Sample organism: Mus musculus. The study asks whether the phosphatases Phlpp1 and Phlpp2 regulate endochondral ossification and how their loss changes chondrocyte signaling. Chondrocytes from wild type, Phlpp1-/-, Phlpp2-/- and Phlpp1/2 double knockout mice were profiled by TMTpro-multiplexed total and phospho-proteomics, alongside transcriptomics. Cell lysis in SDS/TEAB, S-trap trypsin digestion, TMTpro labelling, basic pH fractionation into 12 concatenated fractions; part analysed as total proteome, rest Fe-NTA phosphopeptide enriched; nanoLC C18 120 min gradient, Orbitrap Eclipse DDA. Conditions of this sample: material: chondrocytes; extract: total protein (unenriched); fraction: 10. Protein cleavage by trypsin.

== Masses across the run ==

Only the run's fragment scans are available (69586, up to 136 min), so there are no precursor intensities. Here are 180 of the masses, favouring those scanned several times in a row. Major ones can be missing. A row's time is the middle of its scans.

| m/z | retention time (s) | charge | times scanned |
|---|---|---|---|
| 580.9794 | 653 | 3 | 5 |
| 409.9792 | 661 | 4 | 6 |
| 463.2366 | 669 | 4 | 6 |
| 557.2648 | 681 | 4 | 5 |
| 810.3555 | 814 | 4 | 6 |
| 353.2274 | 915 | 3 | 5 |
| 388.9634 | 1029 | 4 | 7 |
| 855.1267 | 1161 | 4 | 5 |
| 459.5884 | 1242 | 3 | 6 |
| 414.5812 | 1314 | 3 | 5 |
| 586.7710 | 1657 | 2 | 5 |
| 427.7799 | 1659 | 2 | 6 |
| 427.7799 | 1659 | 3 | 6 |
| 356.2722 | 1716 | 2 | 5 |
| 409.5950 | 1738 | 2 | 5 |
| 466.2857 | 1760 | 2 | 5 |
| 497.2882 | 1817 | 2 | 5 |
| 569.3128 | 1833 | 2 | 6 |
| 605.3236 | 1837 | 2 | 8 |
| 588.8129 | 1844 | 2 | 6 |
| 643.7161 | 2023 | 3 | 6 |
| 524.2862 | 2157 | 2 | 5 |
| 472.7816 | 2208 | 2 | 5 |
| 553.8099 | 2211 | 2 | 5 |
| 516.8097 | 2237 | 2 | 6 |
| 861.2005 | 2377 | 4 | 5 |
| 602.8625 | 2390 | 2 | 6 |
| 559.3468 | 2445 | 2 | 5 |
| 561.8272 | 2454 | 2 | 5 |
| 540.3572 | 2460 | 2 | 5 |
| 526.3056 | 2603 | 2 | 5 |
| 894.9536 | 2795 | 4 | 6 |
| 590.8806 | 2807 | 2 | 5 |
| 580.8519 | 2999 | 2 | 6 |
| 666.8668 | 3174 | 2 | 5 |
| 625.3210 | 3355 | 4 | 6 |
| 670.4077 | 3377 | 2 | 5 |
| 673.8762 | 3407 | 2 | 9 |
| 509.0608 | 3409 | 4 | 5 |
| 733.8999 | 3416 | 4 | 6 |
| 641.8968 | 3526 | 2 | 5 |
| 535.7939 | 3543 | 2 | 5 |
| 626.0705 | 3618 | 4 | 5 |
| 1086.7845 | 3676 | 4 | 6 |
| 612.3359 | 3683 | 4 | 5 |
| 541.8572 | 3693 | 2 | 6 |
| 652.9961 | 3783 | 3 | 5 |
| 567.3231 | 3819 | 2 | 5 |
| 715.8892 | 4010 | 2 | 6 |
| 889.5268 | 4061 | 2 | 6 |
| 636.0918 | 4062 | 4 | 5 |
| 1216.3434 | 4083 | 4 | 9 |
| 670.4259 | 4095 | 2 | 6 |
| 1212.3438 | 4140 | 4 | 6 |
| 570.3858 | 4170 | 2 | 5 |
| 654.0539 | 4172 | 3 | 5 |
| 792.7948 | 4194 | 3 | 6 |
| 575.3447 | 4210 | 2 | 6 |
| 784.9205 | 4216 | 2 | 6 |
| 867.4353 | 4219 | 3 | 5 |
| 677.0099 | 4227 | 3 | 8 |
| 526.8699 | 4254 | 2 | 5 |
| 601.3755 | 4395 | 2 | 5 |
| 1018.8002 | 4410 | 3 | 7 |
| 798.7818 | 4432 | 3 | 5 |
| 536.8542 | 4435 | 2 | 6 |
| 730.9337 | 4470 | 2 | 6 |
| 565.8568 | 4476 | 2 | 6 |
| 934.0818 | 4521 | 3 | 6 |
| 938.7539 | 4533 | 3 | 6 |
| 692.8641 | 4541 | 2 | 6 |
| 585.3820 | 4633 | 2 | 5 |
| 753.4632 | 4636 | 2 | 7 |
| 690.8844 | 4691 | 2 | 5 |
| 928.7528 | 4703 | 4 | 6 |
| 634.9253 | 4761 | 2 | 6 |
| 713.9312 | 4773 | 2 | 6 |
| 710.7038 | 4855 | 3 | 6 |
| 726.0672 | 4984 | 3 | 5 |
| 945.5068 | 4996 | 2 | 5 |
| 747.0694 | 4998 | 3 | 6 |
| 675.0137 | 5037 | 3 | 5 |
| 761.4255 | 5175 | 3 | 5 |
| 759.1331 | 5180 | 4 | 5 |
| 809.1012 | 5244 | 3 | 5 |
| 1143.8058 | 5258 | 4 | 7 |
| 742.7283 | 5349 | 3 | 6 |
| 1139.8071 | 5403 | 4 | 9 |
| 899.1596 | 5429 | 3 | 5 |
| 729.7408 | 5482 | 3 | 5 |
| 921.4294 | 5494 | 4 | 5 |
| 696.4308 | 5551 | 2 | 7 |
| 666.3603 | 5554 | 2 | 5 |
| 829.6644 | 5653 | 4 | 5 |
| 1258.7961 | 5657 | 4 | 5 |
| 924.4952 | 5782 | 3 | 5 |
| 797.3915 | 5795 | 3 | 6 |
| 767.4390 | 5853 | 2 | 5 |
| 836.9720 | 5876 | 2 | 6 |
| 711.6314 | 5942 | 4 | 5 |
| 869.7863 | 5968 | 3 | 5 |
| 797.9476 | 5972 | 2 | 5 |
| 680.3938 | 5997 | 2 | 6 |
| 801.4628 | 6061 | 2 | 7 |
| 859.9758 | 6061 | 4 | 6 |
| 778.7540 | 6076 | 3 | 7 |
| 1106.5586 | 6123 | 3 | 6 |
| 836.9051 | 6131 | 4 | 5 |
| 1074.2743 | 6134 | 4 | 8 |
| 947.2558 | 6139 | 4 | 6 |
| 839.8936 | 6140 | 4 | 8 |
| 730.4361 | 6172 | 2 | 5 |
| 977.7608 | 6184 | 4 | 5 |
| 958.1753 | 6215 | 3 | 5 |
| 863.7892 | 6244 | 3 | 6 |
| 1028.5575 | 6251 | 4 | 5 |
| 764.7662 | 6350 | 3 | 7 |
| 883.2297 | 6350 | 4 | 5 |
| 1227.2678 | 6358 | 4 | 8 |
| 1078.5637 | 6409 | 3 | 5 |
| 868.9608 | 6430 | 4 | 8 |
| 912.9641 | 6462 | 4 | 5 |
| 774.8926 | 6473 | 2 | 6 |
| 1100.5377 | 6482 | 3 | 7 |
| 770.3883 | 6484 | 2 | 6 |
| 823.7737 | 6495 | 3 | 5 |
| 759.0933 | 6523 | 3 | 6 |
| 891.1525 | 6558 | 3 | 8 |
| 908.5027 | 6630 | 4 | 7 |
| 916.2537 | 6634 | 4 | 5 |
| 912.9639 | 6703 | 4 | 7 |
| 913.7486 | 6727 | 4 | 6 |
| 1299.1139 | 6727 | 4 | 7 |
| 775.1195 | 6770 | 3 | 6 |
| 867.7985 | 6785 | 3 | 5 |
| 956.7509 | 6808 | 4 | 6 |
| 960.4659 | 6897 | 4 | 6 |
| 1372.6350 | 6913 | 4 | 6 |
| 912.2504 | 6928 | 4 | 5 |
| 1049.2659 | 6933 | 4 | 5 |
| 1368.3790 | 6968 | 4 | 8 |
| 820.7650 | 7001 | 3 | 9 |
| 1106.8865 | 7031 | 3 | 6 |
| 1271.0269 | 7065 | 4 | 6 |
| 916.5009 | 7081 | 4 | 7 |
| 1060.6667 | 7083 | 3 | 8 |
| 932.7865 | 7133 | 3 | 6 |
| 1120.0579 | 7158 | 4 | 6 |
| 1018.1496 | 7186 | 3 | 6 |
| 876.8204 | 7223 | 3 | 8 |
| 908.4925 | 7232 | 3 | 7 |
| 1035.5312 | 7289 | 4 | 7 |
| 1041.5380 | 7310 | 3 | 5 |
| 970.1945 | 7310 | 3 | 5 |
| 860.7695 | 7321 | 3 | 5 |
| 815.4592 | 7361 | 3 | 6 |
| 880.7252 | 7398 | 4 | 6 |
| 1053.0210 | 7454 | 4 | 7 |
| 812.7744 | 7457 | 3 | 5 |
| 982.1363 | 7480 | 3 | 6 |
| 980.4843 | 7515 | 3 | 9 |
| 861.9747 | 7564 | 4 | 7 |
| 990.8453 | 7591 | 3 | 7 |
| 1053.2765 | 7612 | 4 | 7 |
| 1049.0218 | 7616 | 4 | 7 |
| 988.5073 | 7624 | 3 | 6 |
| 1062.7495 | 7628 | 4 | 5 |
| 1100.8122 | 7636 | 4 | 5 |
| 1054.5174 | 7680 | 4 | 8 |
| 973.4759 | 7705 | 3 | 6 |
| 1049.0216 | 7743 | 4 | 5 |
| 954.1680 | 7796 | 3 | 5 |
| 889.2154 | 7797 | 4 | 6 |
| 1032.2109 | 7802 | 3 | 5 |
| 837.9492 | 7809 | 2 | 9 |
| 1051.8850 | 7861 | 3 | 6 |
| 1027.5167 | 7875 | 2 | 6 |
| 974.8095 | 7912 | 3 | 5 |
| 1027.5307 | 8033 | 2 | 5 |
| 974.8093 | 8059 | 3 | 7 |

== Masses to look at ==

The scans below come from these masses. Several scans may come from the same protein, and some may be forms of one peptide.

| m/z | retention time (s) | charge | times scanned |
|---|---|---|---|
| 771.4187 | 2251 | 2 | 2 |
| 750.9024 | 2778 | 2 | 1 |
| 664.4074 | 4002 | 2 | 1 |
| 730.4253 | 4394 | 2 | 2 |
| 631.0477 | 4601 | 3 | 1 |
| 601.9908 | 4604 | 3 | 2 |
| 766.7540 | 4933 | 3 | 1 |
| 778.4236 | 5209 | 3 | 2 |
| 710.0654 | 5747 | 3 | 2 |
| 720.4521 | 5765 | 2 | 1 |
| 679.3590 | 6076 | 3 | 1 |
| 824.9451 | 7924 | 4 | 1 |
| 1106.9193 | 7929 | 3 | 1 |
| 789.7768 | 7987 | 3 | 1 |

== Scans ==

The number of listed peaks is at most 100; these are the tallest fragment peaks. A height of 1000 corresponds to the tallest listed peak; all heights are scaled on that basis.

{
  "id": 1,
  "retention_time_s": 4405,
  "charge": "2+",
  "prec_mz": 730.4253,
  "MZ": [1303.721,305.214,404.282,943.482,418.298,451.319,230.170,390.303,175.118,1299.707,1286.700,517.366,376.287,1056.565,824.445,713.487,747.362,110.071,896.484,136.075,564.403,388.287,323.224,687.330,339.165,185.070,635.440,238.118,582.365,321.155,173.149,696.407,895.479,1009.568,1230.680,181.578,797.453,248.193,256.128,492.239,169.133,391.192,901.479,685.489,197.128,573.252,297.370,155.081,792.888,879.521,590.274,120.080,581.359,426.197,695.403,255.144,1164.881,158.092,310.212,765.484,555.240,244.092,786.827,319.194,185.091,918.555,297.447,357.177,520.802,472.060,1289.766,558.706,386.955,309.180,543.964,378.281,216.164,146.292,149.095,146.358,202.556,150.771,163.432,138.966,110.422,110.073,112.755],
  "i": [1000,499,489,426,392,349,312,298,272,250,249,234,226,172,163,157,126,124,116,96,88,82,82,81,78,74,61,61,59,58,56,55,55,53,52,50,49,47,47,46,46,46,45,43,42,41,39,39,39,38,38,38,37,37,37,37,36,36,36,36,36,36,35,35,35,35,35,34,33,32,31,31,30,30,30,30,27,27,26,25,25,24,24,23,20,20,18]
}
Peak assignments: 175.118 [y1], 391.192 [y3], 492.239 [y4], 747.362 [y7], 943.482 [y9], 1056.565 [y10], 404.282 [b1], 517.366 [b2], 713.487 [b4], 158.092 [y1-17], 376.287 [a1], 685.489 [a4], 238.118 [internal PGT-18], 256.128 [internal PGT], 310.212 [internal IPV], 357.177 [internal PGTT], 573.252 [internal PGTTSE], 305.214 [whole tag]
Likeliest peptide: [TMTpro]-VIPVPGTTSER
How sure: 99%
Other possibilities: none in contention
From: Mitochondrial inner membrane m-AAA protease component AFG3L1 (Afg3l1, Q920A7)

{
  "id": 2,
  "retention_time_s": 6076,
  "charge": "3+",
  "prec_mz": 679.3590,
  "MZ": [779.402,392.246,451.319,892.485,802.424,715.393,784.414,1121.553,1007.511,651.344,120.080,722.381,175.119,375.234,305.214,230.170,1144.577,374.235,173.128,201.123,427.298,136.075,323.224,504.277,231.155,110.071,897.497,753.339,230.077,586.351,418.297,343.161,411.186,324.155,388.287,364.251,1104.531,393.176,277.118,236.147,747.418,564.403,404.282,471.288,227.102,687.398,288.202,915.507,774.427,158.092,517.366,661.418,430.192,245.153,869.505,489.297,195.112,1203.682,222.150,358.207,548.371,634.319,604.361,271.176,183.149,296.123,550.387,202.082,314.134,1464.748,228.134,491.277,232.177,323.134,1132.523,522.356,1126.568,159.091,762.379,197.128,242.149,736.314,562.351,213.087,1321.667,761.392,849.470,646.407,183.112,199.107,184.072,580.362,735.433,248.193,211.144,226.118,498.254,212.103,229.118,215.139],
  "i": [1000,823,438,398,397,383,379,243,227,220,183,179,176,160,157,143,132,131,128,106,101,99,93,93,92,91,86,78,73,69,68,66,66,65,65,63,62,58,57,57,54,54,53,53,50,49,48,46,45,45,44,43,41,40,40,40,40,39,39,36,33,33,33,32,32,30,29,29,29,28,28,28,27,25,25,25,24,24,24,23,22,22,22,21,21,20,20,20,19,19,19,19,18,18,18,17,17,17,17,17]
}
Peak assignments: 175.119 [y1], 288.202 [y2], 375.234 [y3], 504.277 [y4], 651.344 [y5], 722.381 [y6], 779.402 [y7], 892.485 [y8], 1007.511 [y9], 1121.553 [y10], 1321.667 [y12], 392.246 [b1], 489.297 [b2], 586.351 [b3], 715.393 [b4], 802.424 [b5], 915.507 [b6], 1144.577 [b8], 158.092 [y1-17], 271.176 [y2-17], 358.207 [y3-17], 634.319 [y5-17], 761.392 [y7-18], 762.379 [y7-17], 1104.531 [y10-17], 471.288 [b2-18], 784.414 [b5-18], 897.497 [b6-18], 1126.568 [b8-18], 364.251 [a1], 687.398 [a4], 774.427 [a5], 173.128 [internal SL-28], 183.112 [internal SL-18], 195.112 [internal PP], 199.107 [internal PE-28], 201.123 [internal SL], 202.082 [internal ND-28], 227.102 [internal PE], 228.134 [internal LN], 229.118 [internal DL], 230.077 [internal ND], 242.149 [internal LGA], 277.118 [internal FE], 296.123 [internal PES-18], 314.134 [internal PES], 324.155 [internal PPE], 343.161 [internal LND], 411.186 [internal PPES], 430.192 [internal SLND], 120.080 [F immonium], 305.214 [whole tag]
Likeliest peptide: [TMTpro]-SPPESLNDLGAFESLR
How sure: 99%
Other possibilities: none in contention
From: Syndetin (Vps50, Q8CI71)

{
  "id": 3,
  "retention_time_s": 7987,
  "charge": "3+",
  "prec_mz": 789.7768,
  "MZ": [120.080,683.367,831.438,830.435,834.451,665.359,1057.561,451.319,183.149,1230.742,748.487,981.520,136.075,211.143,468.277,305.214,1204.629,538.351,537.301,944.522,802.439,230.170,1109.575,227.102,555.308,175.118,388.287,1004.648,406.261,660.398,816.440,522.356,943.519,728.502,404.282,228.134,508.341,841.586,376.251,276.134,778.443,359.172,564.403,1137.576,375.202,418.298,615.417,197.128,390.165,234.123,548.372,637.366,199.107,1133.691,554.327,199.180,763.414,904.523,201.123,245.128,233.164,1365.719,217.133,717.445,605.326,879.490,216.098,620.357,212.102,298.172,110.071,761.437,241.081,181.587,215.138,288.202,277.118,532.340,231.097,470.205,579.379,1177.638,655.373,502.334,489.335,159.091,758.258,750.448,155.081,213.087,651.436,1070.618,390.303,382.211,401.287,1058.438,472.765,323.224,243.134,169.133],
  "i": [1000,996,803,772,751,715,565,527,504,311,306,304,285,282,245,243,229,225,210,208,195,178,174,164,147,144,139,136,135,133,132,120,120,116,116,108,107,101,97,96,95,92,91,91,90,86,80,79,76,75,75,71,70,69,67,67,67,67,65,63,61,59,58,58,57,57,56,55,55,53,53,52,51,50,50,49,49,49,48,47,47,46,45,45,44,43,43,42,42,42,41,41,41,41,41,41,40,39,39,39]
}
Peak assignments: 175.118 [y1], 288.202 [y2], 401.287 [y3], 502.334 [y4], 615.417 [y5], 728.502 [y6], 841.586 [y7], 1004.648 [y8], 1133.691 [y9], 1230.742 [y10], 406.261 [b1], 537.301 [b2], 665.359 [b3], 778.443 [b4], 879.490 [b5], 1137.576 [b7], 637.366 [a3], 750.448 [a4], 136.075 [Y immonium], 305.214 [whole tag]
Likeliest peptide: [TMTpro]-TMQITEEPEYLILTLLR
How sure: 99%
Other possibilities: none in contention
From: Ubiquitin carboxyl-terminal hydrolase 38 (Usp38, Q8BW70)
Further peaks fit a co-eluting peptide: [TMTpro]-LEDTAFQVLLALPLSK[TMTpro] [z=3] - 451.319 [y1], 538.351 [y2], 651.436 [y3], 748.487 [y4], 763.414 [b4], 834.451 [b5], 981.520 [b6], 1109.575 [b7]

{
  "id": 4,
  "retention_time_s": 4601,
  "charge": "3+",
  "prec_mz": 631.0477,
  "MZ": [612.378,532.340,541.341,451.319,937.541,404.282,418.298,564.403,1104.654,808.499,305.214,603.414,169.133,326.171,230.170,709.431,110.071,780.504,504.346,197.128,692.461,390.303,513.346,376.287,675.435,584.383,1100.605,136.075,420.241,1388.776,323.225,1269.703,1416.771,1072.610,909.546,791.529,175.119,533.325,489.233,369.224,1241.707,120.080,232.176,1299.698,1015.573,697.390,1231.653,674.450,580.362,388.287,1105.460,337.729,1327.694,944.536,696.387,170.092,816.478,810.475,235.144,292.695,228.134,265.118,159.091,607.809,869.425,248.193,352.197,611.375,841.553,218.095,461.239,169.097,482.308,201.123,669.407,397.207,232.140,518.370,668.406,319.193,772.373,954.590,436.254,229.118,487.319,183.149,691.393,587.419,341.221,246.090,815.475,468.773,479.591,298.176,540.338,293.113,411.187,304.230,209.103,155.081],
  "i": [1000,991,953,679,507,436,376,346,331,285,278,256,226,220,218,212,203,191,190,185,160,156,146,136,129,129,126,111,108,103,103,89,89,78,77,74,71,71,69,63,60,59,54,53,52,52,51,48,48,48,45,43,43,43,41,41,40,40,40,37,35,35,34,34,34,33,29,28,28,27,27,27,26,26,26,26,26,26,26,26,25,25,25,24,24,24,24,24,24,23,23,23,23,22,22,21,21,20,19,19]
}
Peak assignments: 451.319 [y1], 564.403 [y2], 692.461 [y3], 791.529 [y4], 954.590 [y5], 404.282 [b1], 541.341 [b2], 612.378 [b3], 709.431 [b4], 808.499 [b5], 937.541 [b6], 1100.605 [b7], 674.450 [y3-18], 675.435 [y3-17], 376.287 [a1], 513.346 [a2], 584.383 [a3], 780.504 [a5], 909.546 [a6], 1072.610 [a7], 169.097 [internal AP], 169.133 [internal PV-28], 197.128 [internal PV], 201.123 [internal VE-28], 209.103 [internal HA], 228.134 [internal VQ], 229.118 [internal VE], 265.118 [internal EY-28], 293.113 [internal EY], 326.171 [internal PVE], 397.207 [internal APVE], 489.233 [internal PVEY], 110.071 [H immonium], 136.075 [Y immonium], 305.214 [whole tag]
Likeliest peptide: [TMTpro]-VHAPVEYVQIK[TMTpro]
How sure: 99%
Other possibilities: none in contention
From: Putative gag-pol protein (gag-pol, A0A346I7J8)

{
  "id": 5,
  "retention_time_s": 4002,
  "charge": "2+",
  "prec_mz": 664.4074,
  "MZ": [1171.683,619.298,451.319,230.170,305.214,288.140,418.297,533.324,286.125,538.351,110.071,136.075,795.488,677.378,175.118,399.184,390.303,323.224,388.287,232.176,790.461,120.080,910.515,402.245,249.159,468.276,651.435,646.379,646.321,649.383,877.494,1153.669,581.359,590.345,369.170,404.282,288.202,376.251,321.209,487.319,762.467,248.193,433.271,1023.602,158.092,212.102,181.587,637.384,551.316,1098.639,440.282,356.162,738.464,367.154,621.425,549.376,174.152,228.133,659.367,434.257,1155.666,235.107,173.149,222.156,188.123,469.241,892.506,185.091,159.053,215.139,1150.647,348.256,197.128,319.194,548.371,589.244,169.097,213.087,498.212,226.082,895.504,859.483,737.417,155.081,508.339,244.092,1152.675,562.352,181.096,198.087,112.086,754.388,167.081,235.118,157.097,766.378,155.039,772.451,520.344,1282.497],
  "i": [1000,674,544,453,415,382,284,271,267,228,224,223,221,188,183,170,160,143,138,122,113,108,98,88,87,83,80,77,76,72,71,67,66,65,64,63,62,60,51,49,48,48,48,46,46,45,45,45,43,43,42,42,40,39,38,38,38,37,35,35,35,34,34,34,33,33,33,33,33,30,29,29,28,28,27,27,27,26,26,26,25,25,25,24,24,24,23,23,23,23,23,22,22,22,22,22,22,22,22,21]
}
Peak assignments: 451.319 [y1], 538.351 [y2], 651.435 [y3], 738.464 [y4], 795.488 [y5], 910.515 [y6], 418.297 [b1], 533.324 [b2], 590.345 [b3], 677.378 [b4], 790.461 [b5], 877.494 [b6], 520.344 [y2-18], 892.506 [y6-18], 659.367 [b4-18], 772.451 [b5-18], 859.483 [b6-18], 390.303 [a1], 562.352 [a3], 649.383 [a4], 762.467 [a5], 305.214 [whole tag]
Likeliest peptide: [TMTpro]-LDGSLSK[TMTpro]
How sure: 99%
Other possibilities: none in contention
From: Mitochondrial inner membrane m-AAA protease component AFG3L1 (Afg3l1, Q920A7)

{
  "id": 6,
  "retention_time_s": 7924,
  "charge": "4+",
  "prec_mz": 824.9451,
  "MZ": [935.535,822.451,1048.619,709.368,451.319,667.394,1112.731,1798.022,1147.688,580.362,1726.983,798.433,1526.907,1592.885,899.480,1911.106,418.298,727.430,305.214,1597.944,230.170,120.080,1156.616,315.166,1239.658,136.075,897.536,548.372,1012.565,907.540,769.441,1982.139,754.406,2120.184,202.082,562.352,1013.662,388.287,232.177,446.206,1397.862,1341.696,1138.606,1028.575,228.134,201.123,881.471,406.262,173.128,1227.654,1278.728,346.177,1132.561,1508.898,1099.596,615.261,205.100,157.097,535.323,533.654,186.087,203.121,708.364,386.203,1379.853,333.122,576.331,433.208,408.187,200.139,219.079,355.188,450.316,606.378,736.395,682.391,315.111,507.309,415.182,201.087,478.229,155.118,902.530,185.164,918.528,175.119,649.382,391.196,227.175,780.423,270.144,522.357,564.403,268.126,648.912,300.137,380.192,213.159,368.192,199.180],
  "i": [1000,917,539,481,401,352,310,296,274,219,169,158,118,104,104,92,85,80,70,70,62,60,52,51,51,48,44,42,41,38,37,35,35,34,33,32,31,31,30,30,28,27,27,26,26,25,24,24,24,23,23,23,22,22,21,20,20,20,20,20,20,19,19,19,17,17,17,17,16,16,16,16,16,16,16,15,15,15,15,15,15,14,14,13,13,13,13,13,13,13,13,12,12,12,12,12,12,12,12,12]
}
Peak assignments: 451.319 [y1], 580.362 [y2], 667.394 [y3], 798.433 [y4], 899.480 [y5], 1012.565 [y6], 1099.596 [y7], 1156.616 [y8], 1227.654 [y9], 1341.696 [y10], 406.262 [b1], 507.309 [b2], 709.368 [b4], 822.451 [b5], 935.535 [b6], 1048.619 [b7], 1147.688 [b8], 1278.728 [b9], 1592.885 [b12], 562.352 [y2-18], 649.382 [y3-18], 780.423 [y4-18], 881.471 [y5-18], 1138.606 [y8-18], 576.331 [b3-18], 907.540 [a6], 173.128 [internal SL-28], 185.164 [internal LV-28], 186.087 [internal NA], 199.180 [internal LL-28], 200.139 [internal NL-28], 201.123 [internal SL], 202.082 [internal SN], 213.159 [internal LV], 219.079 [internal MS], 227.175 [internal LL], 228.134 [internal NL], 315.111 [internal MSN-18], 315.166 [internal SNL], 333.122 [internal MSN], 346.177 [internal LTM], 386.203 [internal SLNA], 391.196 [internal NLY], 433.208 [internal SLTM], 446.206 [internal MSNL], 478.229 [internal SNLY], 136.075 [Y immonium], 305.214 [whole tag]
Likeliest peptide: [TMTpro]-TTSDLLLVMSNLYSLNAGSLTMSEK[TMTpro]
How sure: 99%
Other possibilities: none in contention
From: UTP--glucose-1-phosphate uridylyltransferase (Ugp2, Q91ZJ5)

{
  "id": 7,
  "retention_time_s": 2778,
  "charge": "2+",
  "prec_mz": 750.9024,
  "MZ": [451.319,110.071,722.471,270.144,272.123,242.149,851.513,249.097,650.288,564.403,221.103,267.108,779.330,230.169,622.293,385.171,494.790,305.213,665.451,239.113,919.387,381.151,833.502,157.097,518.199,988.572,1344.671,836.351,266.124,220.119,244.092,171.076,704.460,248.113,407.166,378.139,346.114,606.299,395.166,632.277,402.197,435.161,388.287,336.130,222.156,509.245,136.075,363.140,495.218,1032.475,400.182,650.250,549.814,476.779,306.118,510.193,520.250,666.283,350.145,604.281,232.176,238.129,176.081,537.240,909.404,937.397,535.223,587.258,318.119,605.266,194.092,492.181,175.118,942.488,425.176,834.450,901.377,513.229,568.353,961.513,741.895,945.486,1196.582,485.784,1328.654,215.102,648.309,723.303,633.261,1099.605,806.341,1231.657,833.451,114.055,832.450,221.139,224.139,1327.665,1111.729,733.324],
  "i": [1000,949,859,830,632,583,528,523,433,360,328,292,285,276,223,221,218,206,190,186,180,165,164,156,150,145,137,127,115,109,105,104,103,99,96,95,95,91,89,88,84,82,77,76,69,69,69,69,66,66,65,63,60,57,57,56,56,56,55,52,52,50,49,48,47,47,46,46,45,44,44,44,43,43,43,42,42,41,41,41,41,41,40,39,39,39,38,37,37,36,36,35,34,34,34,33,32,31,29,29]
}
Peak assignments: 451.319 [y1], 564.403 [y2], 665.451 [y3], 722.471 [y4], 851.513 [y5], 988.572 [y6], 494.790 [y6^2+], 1231.657 [y8], 114.055 [b1], 171.076 [b2], 270.144 [b3], 385.171 [b4], 513.229 [b5], 650.288 [b6], 779.330 [b7], 836.351 [b8], 937.397 [b9], 704.460 [y4-18], 833.502 [y5-18], 485.784 [y6-18^2+], 1099.605 [y7-17], 549.814 [y7-18^2+], 495.218 [b5-18], 632.277 [b6-18], 633.261 [b6-17], 919.387 [b9-18], 1032.475 [b10-18], 242.149 [a3], 622.293 [a6], 909.404 [a9], 741.895 [p-18^2+], 157.097 [internal GV], 215.102 [internal VD], 238.129 [internal QH-28], 239.113 [internal HE-28], 244.092 [internal DQ], 249.097 [internal HE-18], 266.124 [internal QH], 267.108 [internal HE], 272.123 [internal GVD], 381.151 [internal DQH], 395.166 [internal QHE], 400.182 [internal GVDQ], 425.176 [internal HEGT], 510.193 [internal DQHE], 110.071 [H immonium], 305.213 [whole tag]
Likeliest peptide: [Acetyl]-AGVDQHEGTIK[TMTpro]
How sure: 99%
Other possibilities: none in contention
From: Putative protein-lysine deacylase ABHD14B (Abhd14b, E9QN99)

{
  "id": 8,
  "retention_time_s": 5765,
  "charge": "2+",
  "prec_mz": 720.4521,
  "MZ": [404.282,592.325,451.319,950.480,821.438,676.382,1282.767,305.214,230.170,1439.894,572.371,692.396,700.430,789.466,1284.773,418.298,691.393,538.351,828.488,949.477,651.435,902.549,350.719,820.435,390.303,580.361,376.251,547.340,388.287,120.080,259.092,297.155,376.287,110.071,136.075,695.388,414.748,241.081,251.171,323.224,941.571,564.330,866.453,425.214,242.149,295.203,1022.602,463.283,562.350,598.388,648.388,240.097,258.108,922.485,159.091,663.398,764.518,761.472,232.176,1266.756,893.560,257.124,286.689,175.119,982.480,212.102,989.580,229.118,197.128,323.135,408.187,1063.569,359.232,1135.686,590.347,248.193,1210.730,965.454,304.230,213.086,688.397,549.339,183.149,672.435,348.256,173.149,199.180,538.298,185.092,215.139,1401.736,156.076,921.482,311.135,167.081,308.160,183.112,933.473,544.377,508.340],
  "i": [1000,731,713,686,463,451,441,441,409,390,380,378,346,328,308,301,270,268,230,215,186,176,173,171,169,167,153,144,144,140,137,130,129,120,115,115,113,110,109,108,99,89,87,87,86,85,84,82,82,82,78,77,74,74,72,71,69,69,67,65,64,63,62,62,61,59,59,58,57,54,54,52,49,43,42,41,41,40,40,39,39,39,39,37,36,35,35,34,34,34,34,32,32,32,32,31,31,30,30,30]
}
Peak assignments: 451.319 [y1], 538.351 [y2], 651.435 [y3], 764.518 [y4], 893.560 [y5], 1022.602 [y6], 418.298 [b1], 547.340 [b2], 676.382 [b3], 789.466 [b4], 902.549 [b5], 989.580 [b6], 390.303 [a1], 648.388 [a3], 761.472 [a4], 1439.894 [p], 305.214 [whole tag]
Likeliest peptide: [TMTpro]-IEEILSK[TMTpro]
How sure: 70%
Other possibilities: [TMTpro]-LEELISK[TMTpro] (10%); [TMTpro]-IEELLSK[TMTpro] (10%); [TMTpro]-LEELLSK[TMTpro] (10%)
I/L variants: identical fragment masses.
From: Huntingtin-interacting protein 1 (Hip1, Q8VD75) (or a close relative)

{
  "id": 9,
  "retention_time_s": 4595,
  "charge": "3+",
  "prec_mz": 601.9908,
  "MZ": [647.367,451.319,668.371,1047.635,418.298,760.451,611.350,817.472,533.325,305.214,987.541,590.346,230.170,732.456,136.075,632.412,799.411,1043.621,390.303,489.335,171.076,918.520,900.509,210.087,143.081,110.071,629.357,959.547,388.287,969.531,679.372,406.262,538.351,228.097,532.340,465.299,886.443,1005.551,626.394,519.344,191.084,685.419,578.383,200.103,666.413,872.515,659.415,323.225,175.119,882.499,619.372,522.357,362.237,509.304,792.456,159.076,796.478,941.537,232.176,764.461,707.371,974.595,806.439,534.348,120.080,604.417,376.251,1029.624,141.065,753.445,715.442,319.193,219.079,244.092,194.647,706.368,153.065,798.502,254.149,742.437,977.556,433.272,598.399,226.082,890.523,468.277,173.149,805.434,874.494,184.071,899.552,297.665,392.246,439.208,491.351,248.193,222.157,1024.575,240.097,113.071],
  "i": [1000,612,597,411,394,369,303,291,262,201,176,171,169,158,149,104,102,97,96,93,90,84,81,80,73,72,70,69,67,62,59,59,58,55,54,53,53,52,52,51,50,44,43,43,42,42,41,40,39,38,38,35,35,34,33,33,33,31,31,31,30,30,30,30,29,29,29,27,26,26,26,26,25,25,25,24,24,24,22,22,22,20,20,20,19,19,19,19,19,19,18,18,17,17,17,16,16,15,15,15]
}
Peak assignments: 451.319 [y1], 611.350 [y2], 668.371 [y3], 799.411 [y4], 886.443 [y5], 418.298 [b1], 533.325 [b2], 590.346 [b3], 647.367 [b4], 760.451 [b5], 817.472 [b6], 918.520 [b7], 1005.551 [b8], 297.665 [y2-17^2+], 629.357 [b4-18], 742.437 [b5-18], 900.509 [b7-18], 987.541 [b8-18], 390.303 [a1], 619.372 [a4], 732.456 [a5], 890.523 [a7], 977.556 [a8], 141.065 [internal GT-18], 159.076 [internal GT], 191.084 [internal SM-28], 219.079 [internal SM], 305.214 [whole tag]
Likeliest peptide: [TMTpro]-LN[Deamidated]GGLGTSMGC[Carbamidomethyl]K[TMTpro]
How sure: 98%
Other possibilities: none in contention
From: UTP--glucose-1-phosphate uridylyltransferase (Ugp2, Q91ZJ5)

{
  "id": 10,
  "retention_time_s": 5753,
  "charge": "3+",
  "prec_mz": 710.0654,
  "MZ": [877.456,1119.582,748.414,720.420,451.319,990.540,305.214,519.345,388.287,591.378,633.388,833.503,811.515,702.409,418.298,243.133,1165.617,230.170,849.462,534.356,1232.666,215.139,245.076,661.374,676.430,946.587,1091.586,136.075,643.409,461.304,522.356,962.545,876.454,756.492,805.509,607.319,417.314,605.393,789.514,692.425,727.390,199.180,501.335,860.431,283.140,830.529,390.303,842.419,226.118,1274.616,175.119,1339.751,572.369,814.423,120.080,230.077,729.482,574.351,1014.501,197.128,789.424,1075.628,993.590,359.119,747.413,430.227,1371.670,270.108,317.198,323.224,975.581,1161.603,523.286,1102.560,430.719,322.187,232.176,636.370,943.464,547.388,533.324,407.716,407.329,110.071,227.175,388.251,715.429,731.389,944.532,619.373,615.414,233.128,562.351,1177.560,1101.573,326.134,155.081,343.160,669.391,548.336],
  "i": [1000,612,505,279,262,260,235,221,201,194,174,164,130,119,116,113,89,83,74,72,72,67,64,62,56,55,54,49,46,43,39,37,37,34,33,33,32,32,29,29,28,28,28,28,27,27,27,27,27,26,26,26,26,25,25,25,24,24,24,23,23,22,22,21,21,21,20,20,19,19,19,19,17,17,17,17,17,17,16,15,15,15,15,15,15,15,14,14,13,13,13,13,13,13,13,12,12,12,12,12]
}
Peak assignments: 175.119 [y1], 727.390 [y6], 814.423 [y7], 407.716 [y7^2+], 943.464 [y8], 1014.501 [y9], 1177.560 [y10], 1274.616 [y11], 1371.670 [y12], 418.298 [b1], 572.369 [b3], 643.409 [b4], 756.492 [b5], 390.303 [a1], 615.414 [a4], 136.075 [Y immonium], 305.214 [whole tag]
Likeliest peptide: [TMTpro]-LPGALPPYAESPPC[Carbamidomethyl]VVR selected as M+1
How sure: 90%
Other possibilities: none in contention
From: Putative gag-pol protein (gag-pol, A0A346I7J8)

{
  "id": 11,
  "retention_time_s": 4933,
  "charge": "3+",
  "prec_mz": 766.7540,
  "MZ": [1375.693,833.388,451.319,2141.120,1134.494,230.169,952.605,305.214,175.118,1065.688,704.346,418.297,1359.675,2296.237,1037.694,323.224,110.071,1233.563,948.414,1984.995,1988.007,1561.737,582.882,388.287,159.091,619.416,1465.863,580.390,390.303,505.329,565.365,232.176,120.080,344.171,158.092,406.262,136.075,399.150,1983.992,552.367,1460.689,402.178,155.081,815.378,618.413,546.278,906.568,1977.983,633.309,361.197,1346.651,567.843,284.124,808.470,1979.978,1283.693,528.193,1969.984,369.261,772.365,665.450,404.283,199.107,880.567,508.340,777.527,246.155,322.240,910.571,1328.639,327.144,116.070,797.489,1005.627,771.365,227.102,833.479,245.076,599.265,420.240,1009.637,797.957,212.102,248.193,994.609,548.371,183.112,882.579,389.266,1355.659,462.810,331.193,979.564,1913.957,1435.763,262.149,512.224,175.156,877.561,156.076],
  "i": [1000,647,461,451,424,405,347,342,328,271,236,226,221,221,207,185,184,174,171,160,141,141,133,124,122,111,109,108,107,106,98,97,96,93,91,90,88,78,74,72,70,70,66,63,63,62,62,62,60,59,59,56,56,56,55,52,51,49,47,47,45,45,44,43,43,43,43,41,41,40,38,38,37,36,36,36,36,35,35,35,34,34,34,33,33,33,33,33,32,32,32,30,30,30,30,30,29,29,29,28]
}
Peak assignments: 175.118 [y1], 361.197 [y2], 546.278 [y4], 633.309 [y5], 704.346 [y6], 833.388 [y7], 948.414 [y8], 1134.494 [y9], 1233.563 [y10], 1346.651 [y11], 1460.689 [y12], 1561.737 [y13], 369.261 [b1^2+], 952.605 [b3], 1065.688 [b4], 582.882 [b5^2+], 1465.863 [b7], 797.957 [b8^2+], 833.479 [b9^2+], 158.092 [y1-17], 344.171 [y2-17], 815.378 [y7-18], 1328.639 [y11-18], 772.365 [y13-18^2+], 1037.694 [a4], 159.091 [W immonium], 305.214 [whole tag]
Likeliest peptide: [TMTpro]-K[TMTpro]TNLVWDEASGQWR
How sure: 99%
Other possibilities: none in contention
From: Ribosome biogenesis regulatory protein homolog (Rrs1, Q9CYH6)

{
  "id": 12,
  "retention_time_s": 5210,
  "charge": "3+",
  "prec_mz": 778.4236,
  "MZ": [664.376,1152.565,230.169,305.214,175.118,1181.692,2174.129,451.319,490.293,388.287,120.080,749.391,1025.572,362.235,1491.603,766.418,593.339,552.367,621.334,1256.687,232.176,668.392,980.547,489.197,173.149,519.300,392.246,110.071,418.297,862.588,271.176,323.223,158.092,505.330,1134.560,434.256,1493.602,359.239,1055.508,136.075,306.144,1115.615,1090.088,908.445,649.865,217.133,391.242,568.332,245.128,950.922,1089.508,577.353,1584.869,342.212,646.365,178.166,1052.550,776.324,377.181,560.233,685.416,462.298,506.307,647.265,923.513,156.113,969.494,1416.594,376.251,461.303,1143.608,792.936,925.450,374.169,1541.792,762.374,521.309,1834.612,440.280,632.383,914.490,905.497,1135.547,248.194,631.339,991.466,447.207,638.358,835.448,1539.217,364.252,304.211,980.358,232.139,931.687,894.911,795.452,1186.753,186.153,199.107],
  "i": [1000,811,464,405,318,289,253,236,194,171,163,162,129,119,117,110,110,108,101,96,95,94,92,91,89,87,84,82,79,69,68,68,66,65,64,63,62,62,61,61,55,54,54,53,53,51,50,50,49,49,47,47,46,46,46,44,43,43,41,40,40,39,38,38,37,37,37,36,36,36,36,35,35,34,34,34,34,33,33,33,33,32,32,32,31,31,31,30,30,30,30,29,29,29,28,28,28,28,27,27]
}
Peak assignments: 175.118 [y1], 359.239 [y3], 506.307 [y4], 593.339 [y5], 664.376 [y6], 908.445 [y8], 1055.508 [y9], 1152.565 [y10], 1584.869 [y11], 792.936 [y11^2+], 362.235 [b1], 490.293 [b2], 621.334 [b3], 749.391 [b4], 1181.692 [b5], 835.448 [b9^2+], 158.092 [y1-17], 271.176 [y2-17], 342.212 [y3-17], 646.365 [y6-18], 762.374 [y7-17], 1134.560 [y10-18], 1135.547 [y10-17], 462.298 [a2], 217.133 [internal PF-28], 245.128 [internal PF], 306.144 [internal ASF], 374.169 [internal PFE], 377.181 [internal ASFA], 489.197 [internal PFED], 560.233 [internal PFEDA], 647.265 [internal PFEDAS], 120.080 [F immonium], 305.214 [whole tag]
Likeliest peptide: [TMTpro]-GQMQK[TMTpro]PFEDASFALR
How sure: 99%
Other possibilities: none in contention
From: Peptidyl-prolyl cis-trans isomerase NIMA-interacting 1 (Pin1, Q9QUR7)

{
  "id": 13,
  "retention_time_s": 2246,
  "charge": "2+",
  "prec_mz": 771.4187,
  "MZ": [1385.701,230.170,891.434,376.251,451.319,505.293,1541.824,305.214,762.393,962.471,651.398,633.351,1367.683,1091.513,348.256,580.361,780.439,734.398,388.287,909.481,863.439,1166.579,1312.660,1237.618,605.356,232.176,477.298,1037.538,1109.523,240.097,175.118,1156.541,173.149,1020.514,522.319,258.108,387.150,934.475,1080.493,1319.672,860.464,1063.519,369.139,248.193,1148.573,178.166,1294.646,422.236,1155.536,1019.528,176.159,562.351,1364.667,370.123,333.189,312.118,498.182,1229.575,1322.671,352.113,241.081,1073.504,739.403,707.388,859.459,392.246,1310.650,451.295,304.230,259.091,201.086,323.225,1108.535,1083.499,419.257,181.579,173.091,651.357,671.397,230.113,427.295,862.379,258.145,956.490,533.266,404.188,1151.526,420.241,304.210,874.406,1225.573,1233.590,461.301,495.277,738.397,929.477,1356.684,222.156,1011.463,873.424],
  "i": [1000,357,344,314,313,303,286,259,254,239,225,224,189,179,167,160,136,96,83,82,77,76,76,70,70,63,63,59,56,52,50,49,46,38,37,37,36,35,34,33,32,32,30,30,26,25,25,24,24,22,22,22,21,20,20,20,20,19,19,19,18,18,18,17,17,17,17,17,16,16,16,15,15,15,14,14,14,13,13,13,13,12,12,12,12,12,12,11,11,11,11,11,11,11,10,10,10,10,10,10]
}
Peak assignments: 451.319 [y1], 580.361 [y2], 651.398 [y3], 780.439 [y4], 909.481 [y5], 1037.538 [y6], 1166.579 [y7], 376.251 [b1], 505.293 [b2], 633.351 [b3], 762.393 [b4], 891.434 [b5], 962.471 [b6], 1091.513 [b7], 562.351 [y2-18], 1019.528 [y6-18], 1020.514 [y6-17], 1148.573 [y7-18], 873.424 [b5-18], 874.406 [b5-17], 1073.504 [b7-18], 348.256 [a1], 477.298 [a2], 605.356 [a3], 734.398 [a4], 863.439 [a5], 934.475 [a6], 1063.519 [a7], 1541.824 [p], 173.091 [internal EA-28], 201.086 [internal EA], 230.113 [internal EQ-28], 240.097 [internal EQ-18], 241.081 [internal EE-18], 258.108 [internal EQ], 259.091 [internal EE], 369.139 [internal EQE-18], 387.150 [internal EQE], 305.214 [whole tag]
Likeliest peptide: [TMTpro]-AEQEEAEK[TMTpro]
How sure: 99%
Other possibilities: none in contention
From: Ribosome biogenesis regulatory protein homolog (Rrs1, Q9CYH6)

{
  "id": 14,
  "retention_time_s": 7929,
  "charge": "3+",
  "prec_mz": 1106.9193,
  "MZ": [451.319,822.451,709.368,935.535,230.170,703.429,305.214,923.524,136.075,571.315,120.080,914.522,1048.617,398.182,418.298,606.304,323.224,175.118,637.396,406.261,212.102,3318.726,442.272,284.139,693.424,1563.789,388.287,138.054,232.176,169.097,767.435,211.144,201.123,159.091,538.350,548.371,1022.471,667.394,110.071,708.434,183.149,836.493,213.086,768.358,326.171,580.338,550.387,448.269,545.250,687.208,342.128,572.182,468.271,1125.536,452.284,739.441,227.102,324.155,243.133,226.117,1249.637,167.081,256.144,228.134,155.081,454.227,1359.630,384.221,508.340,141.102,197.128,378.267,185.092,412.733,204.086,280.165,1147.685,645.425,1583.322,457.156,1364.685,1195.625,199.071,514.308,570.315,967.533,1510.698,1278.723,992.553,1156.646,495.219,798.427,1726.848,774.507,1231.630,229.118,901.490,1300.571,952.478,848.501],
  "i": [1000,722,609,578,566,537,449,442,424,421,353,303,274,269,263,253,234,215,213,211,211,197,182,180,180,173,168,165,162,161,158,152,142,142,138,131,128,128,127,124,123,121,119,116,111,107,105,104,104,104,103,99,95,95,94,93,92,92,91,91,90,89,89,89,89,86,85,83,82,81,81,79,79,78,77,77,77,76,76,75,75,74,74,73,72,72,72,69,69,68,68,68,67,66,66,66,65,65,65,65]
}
Peak assignments: none
Likeliest peptide: no reliable match

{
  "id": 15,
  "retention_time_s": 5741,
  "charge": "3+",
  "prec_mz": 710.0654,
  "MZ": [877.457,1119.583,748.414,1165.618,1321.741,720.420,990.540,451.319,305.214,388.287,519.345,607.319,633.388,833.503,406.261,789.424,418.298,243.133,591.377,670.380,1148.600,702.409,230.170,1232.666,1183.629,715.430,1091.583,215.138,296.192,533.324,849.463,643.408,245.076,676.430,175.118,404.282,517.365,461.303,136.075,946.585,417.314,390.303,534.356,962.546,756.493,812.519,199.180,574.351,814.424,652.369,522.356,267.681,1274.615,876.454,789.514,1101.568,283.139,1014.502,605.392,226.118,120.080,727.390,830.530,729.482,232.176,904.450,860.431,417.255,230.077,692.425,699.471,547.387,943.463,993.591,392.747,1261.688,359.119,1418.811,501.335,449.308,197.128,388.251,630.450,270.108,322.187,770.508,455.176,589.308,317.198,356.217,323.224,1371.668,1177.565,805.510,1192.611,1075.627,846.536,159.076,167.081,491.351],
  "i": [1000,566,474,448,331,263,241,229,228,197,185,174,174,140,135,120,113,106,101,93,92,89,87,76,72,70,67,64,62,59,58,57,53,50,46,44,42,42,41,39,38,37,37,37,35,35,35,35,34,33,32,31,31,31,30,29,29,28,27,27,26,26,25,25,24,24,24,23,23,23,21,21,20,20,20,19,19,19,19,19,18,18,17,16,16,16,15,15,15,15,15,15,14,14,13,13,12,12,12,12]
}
Peak assignments: 175.118 [y1], 727.390 [y6], 814.424 [y7], 943.463 [y8], 1014.502 [y9], 1177.565 [y10], 1274.615 [y11], 1371.668 [y12], 418.298 [b1], 643.408 [b4], 756.493 [b5], 390.303 [a1], 136.075 [Y immonium], 305.214 [whole tag]
Likeliest peptide: [TMTpro]-LPGALPPYAESPPC[Carbamidomethyl]VVR selected as M+1
How sure: 85%
Other possibilities: none in contention
From: Putative gag-pol protein (gag-pol, A0A346I7J8)

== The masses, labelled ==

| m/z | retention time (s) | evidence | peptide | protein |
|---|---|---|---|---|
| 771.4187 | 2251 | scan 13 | [TMTpro]-AEQEEAEK[TMTpro] | Rrs1 |
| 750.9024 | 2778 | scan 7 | [Acetyl]-AGVDQHEGTIK[TMTpro] | Abhd14b |
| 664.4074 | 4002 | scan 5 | [TMTpro]-LDGSLSK[TMTpro] | Afg3l1 |
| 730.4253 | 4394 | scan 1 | [TMTpro]-VIPVPGTTSER | Afg3l1 |
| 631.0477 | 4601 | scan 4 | [TMTpro]-VHAPVEYVQIK[TMTpro] | gag-pol |
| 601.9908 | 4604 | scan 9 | [TMTpro]-LN[Deamidated]GGLGTSMGC[Carbamidomethyl]K[TMTpro] | Ugp2 |
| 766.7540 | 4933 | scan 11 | [TMTpro]-K[TMTpro]TNLVWDEASGQWR | Rrs1 |
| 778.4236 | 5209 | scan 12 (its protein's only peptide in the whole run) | [TMTpro]-GQMQK[TMTpro]PFEDASFALR | Pin1 (rests on one peptide) |
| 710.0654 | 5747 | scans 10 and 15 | [TMTpro]-LPGALPPYAESPPC[Carbamidomethyl]VVR selected as M+1 | gag-pol |
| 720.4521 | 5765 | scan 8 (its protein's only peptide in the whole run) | [TMTpro]-IEEILSK[TMTpro] (I or L uncertain) | Hip1 (or a close relative) (rests on one peptide) |
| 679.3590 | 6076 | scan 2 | [TMTpro]-SPPESLNDLGAFESLR | Vps50 |
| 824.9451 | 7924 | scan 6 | [TMTpro]-TTSDLLLVMSNLYSLNAGSLTMSEK[TMTpro] | Ugp2 |
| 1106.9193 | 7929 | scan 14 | no label | - |
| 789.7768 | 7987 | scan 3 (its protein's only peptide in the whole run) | [TMTpro]-TMQITEEPEYLILTLLR | Usp38 (rests on one peptide) |

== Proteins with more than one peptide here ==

- Scans 1 and 5: 2 peptides of Mitochondrial inner membrane m-AAA protease component AFG3L1 (Afg3l1, Q920A7). These scans cover residues 193-203 and 488-494 of its 789 residues.
- Scans 4, 10 and 15: 2 peptides of Putative gag-pol protein (gag-pol, A0A346I7J8). These scans cover residues 156-172 and 218-228 of its 1067 residues.
- Scans 6 and 9: 2 peptides of UTP--glucose-1-phosphate uridylyltransferase (Ugp2, Q91ZJ5). These scans cover residues 113-124 and 397-421 of its 508 residues.
- Scans 11 and 13: 2 peptides of Ribosome biogenesis regulatory protein homolog (Rrs1, Q9CYH6). These scans cover residues 13-20 and 128-141 of its 365 residues.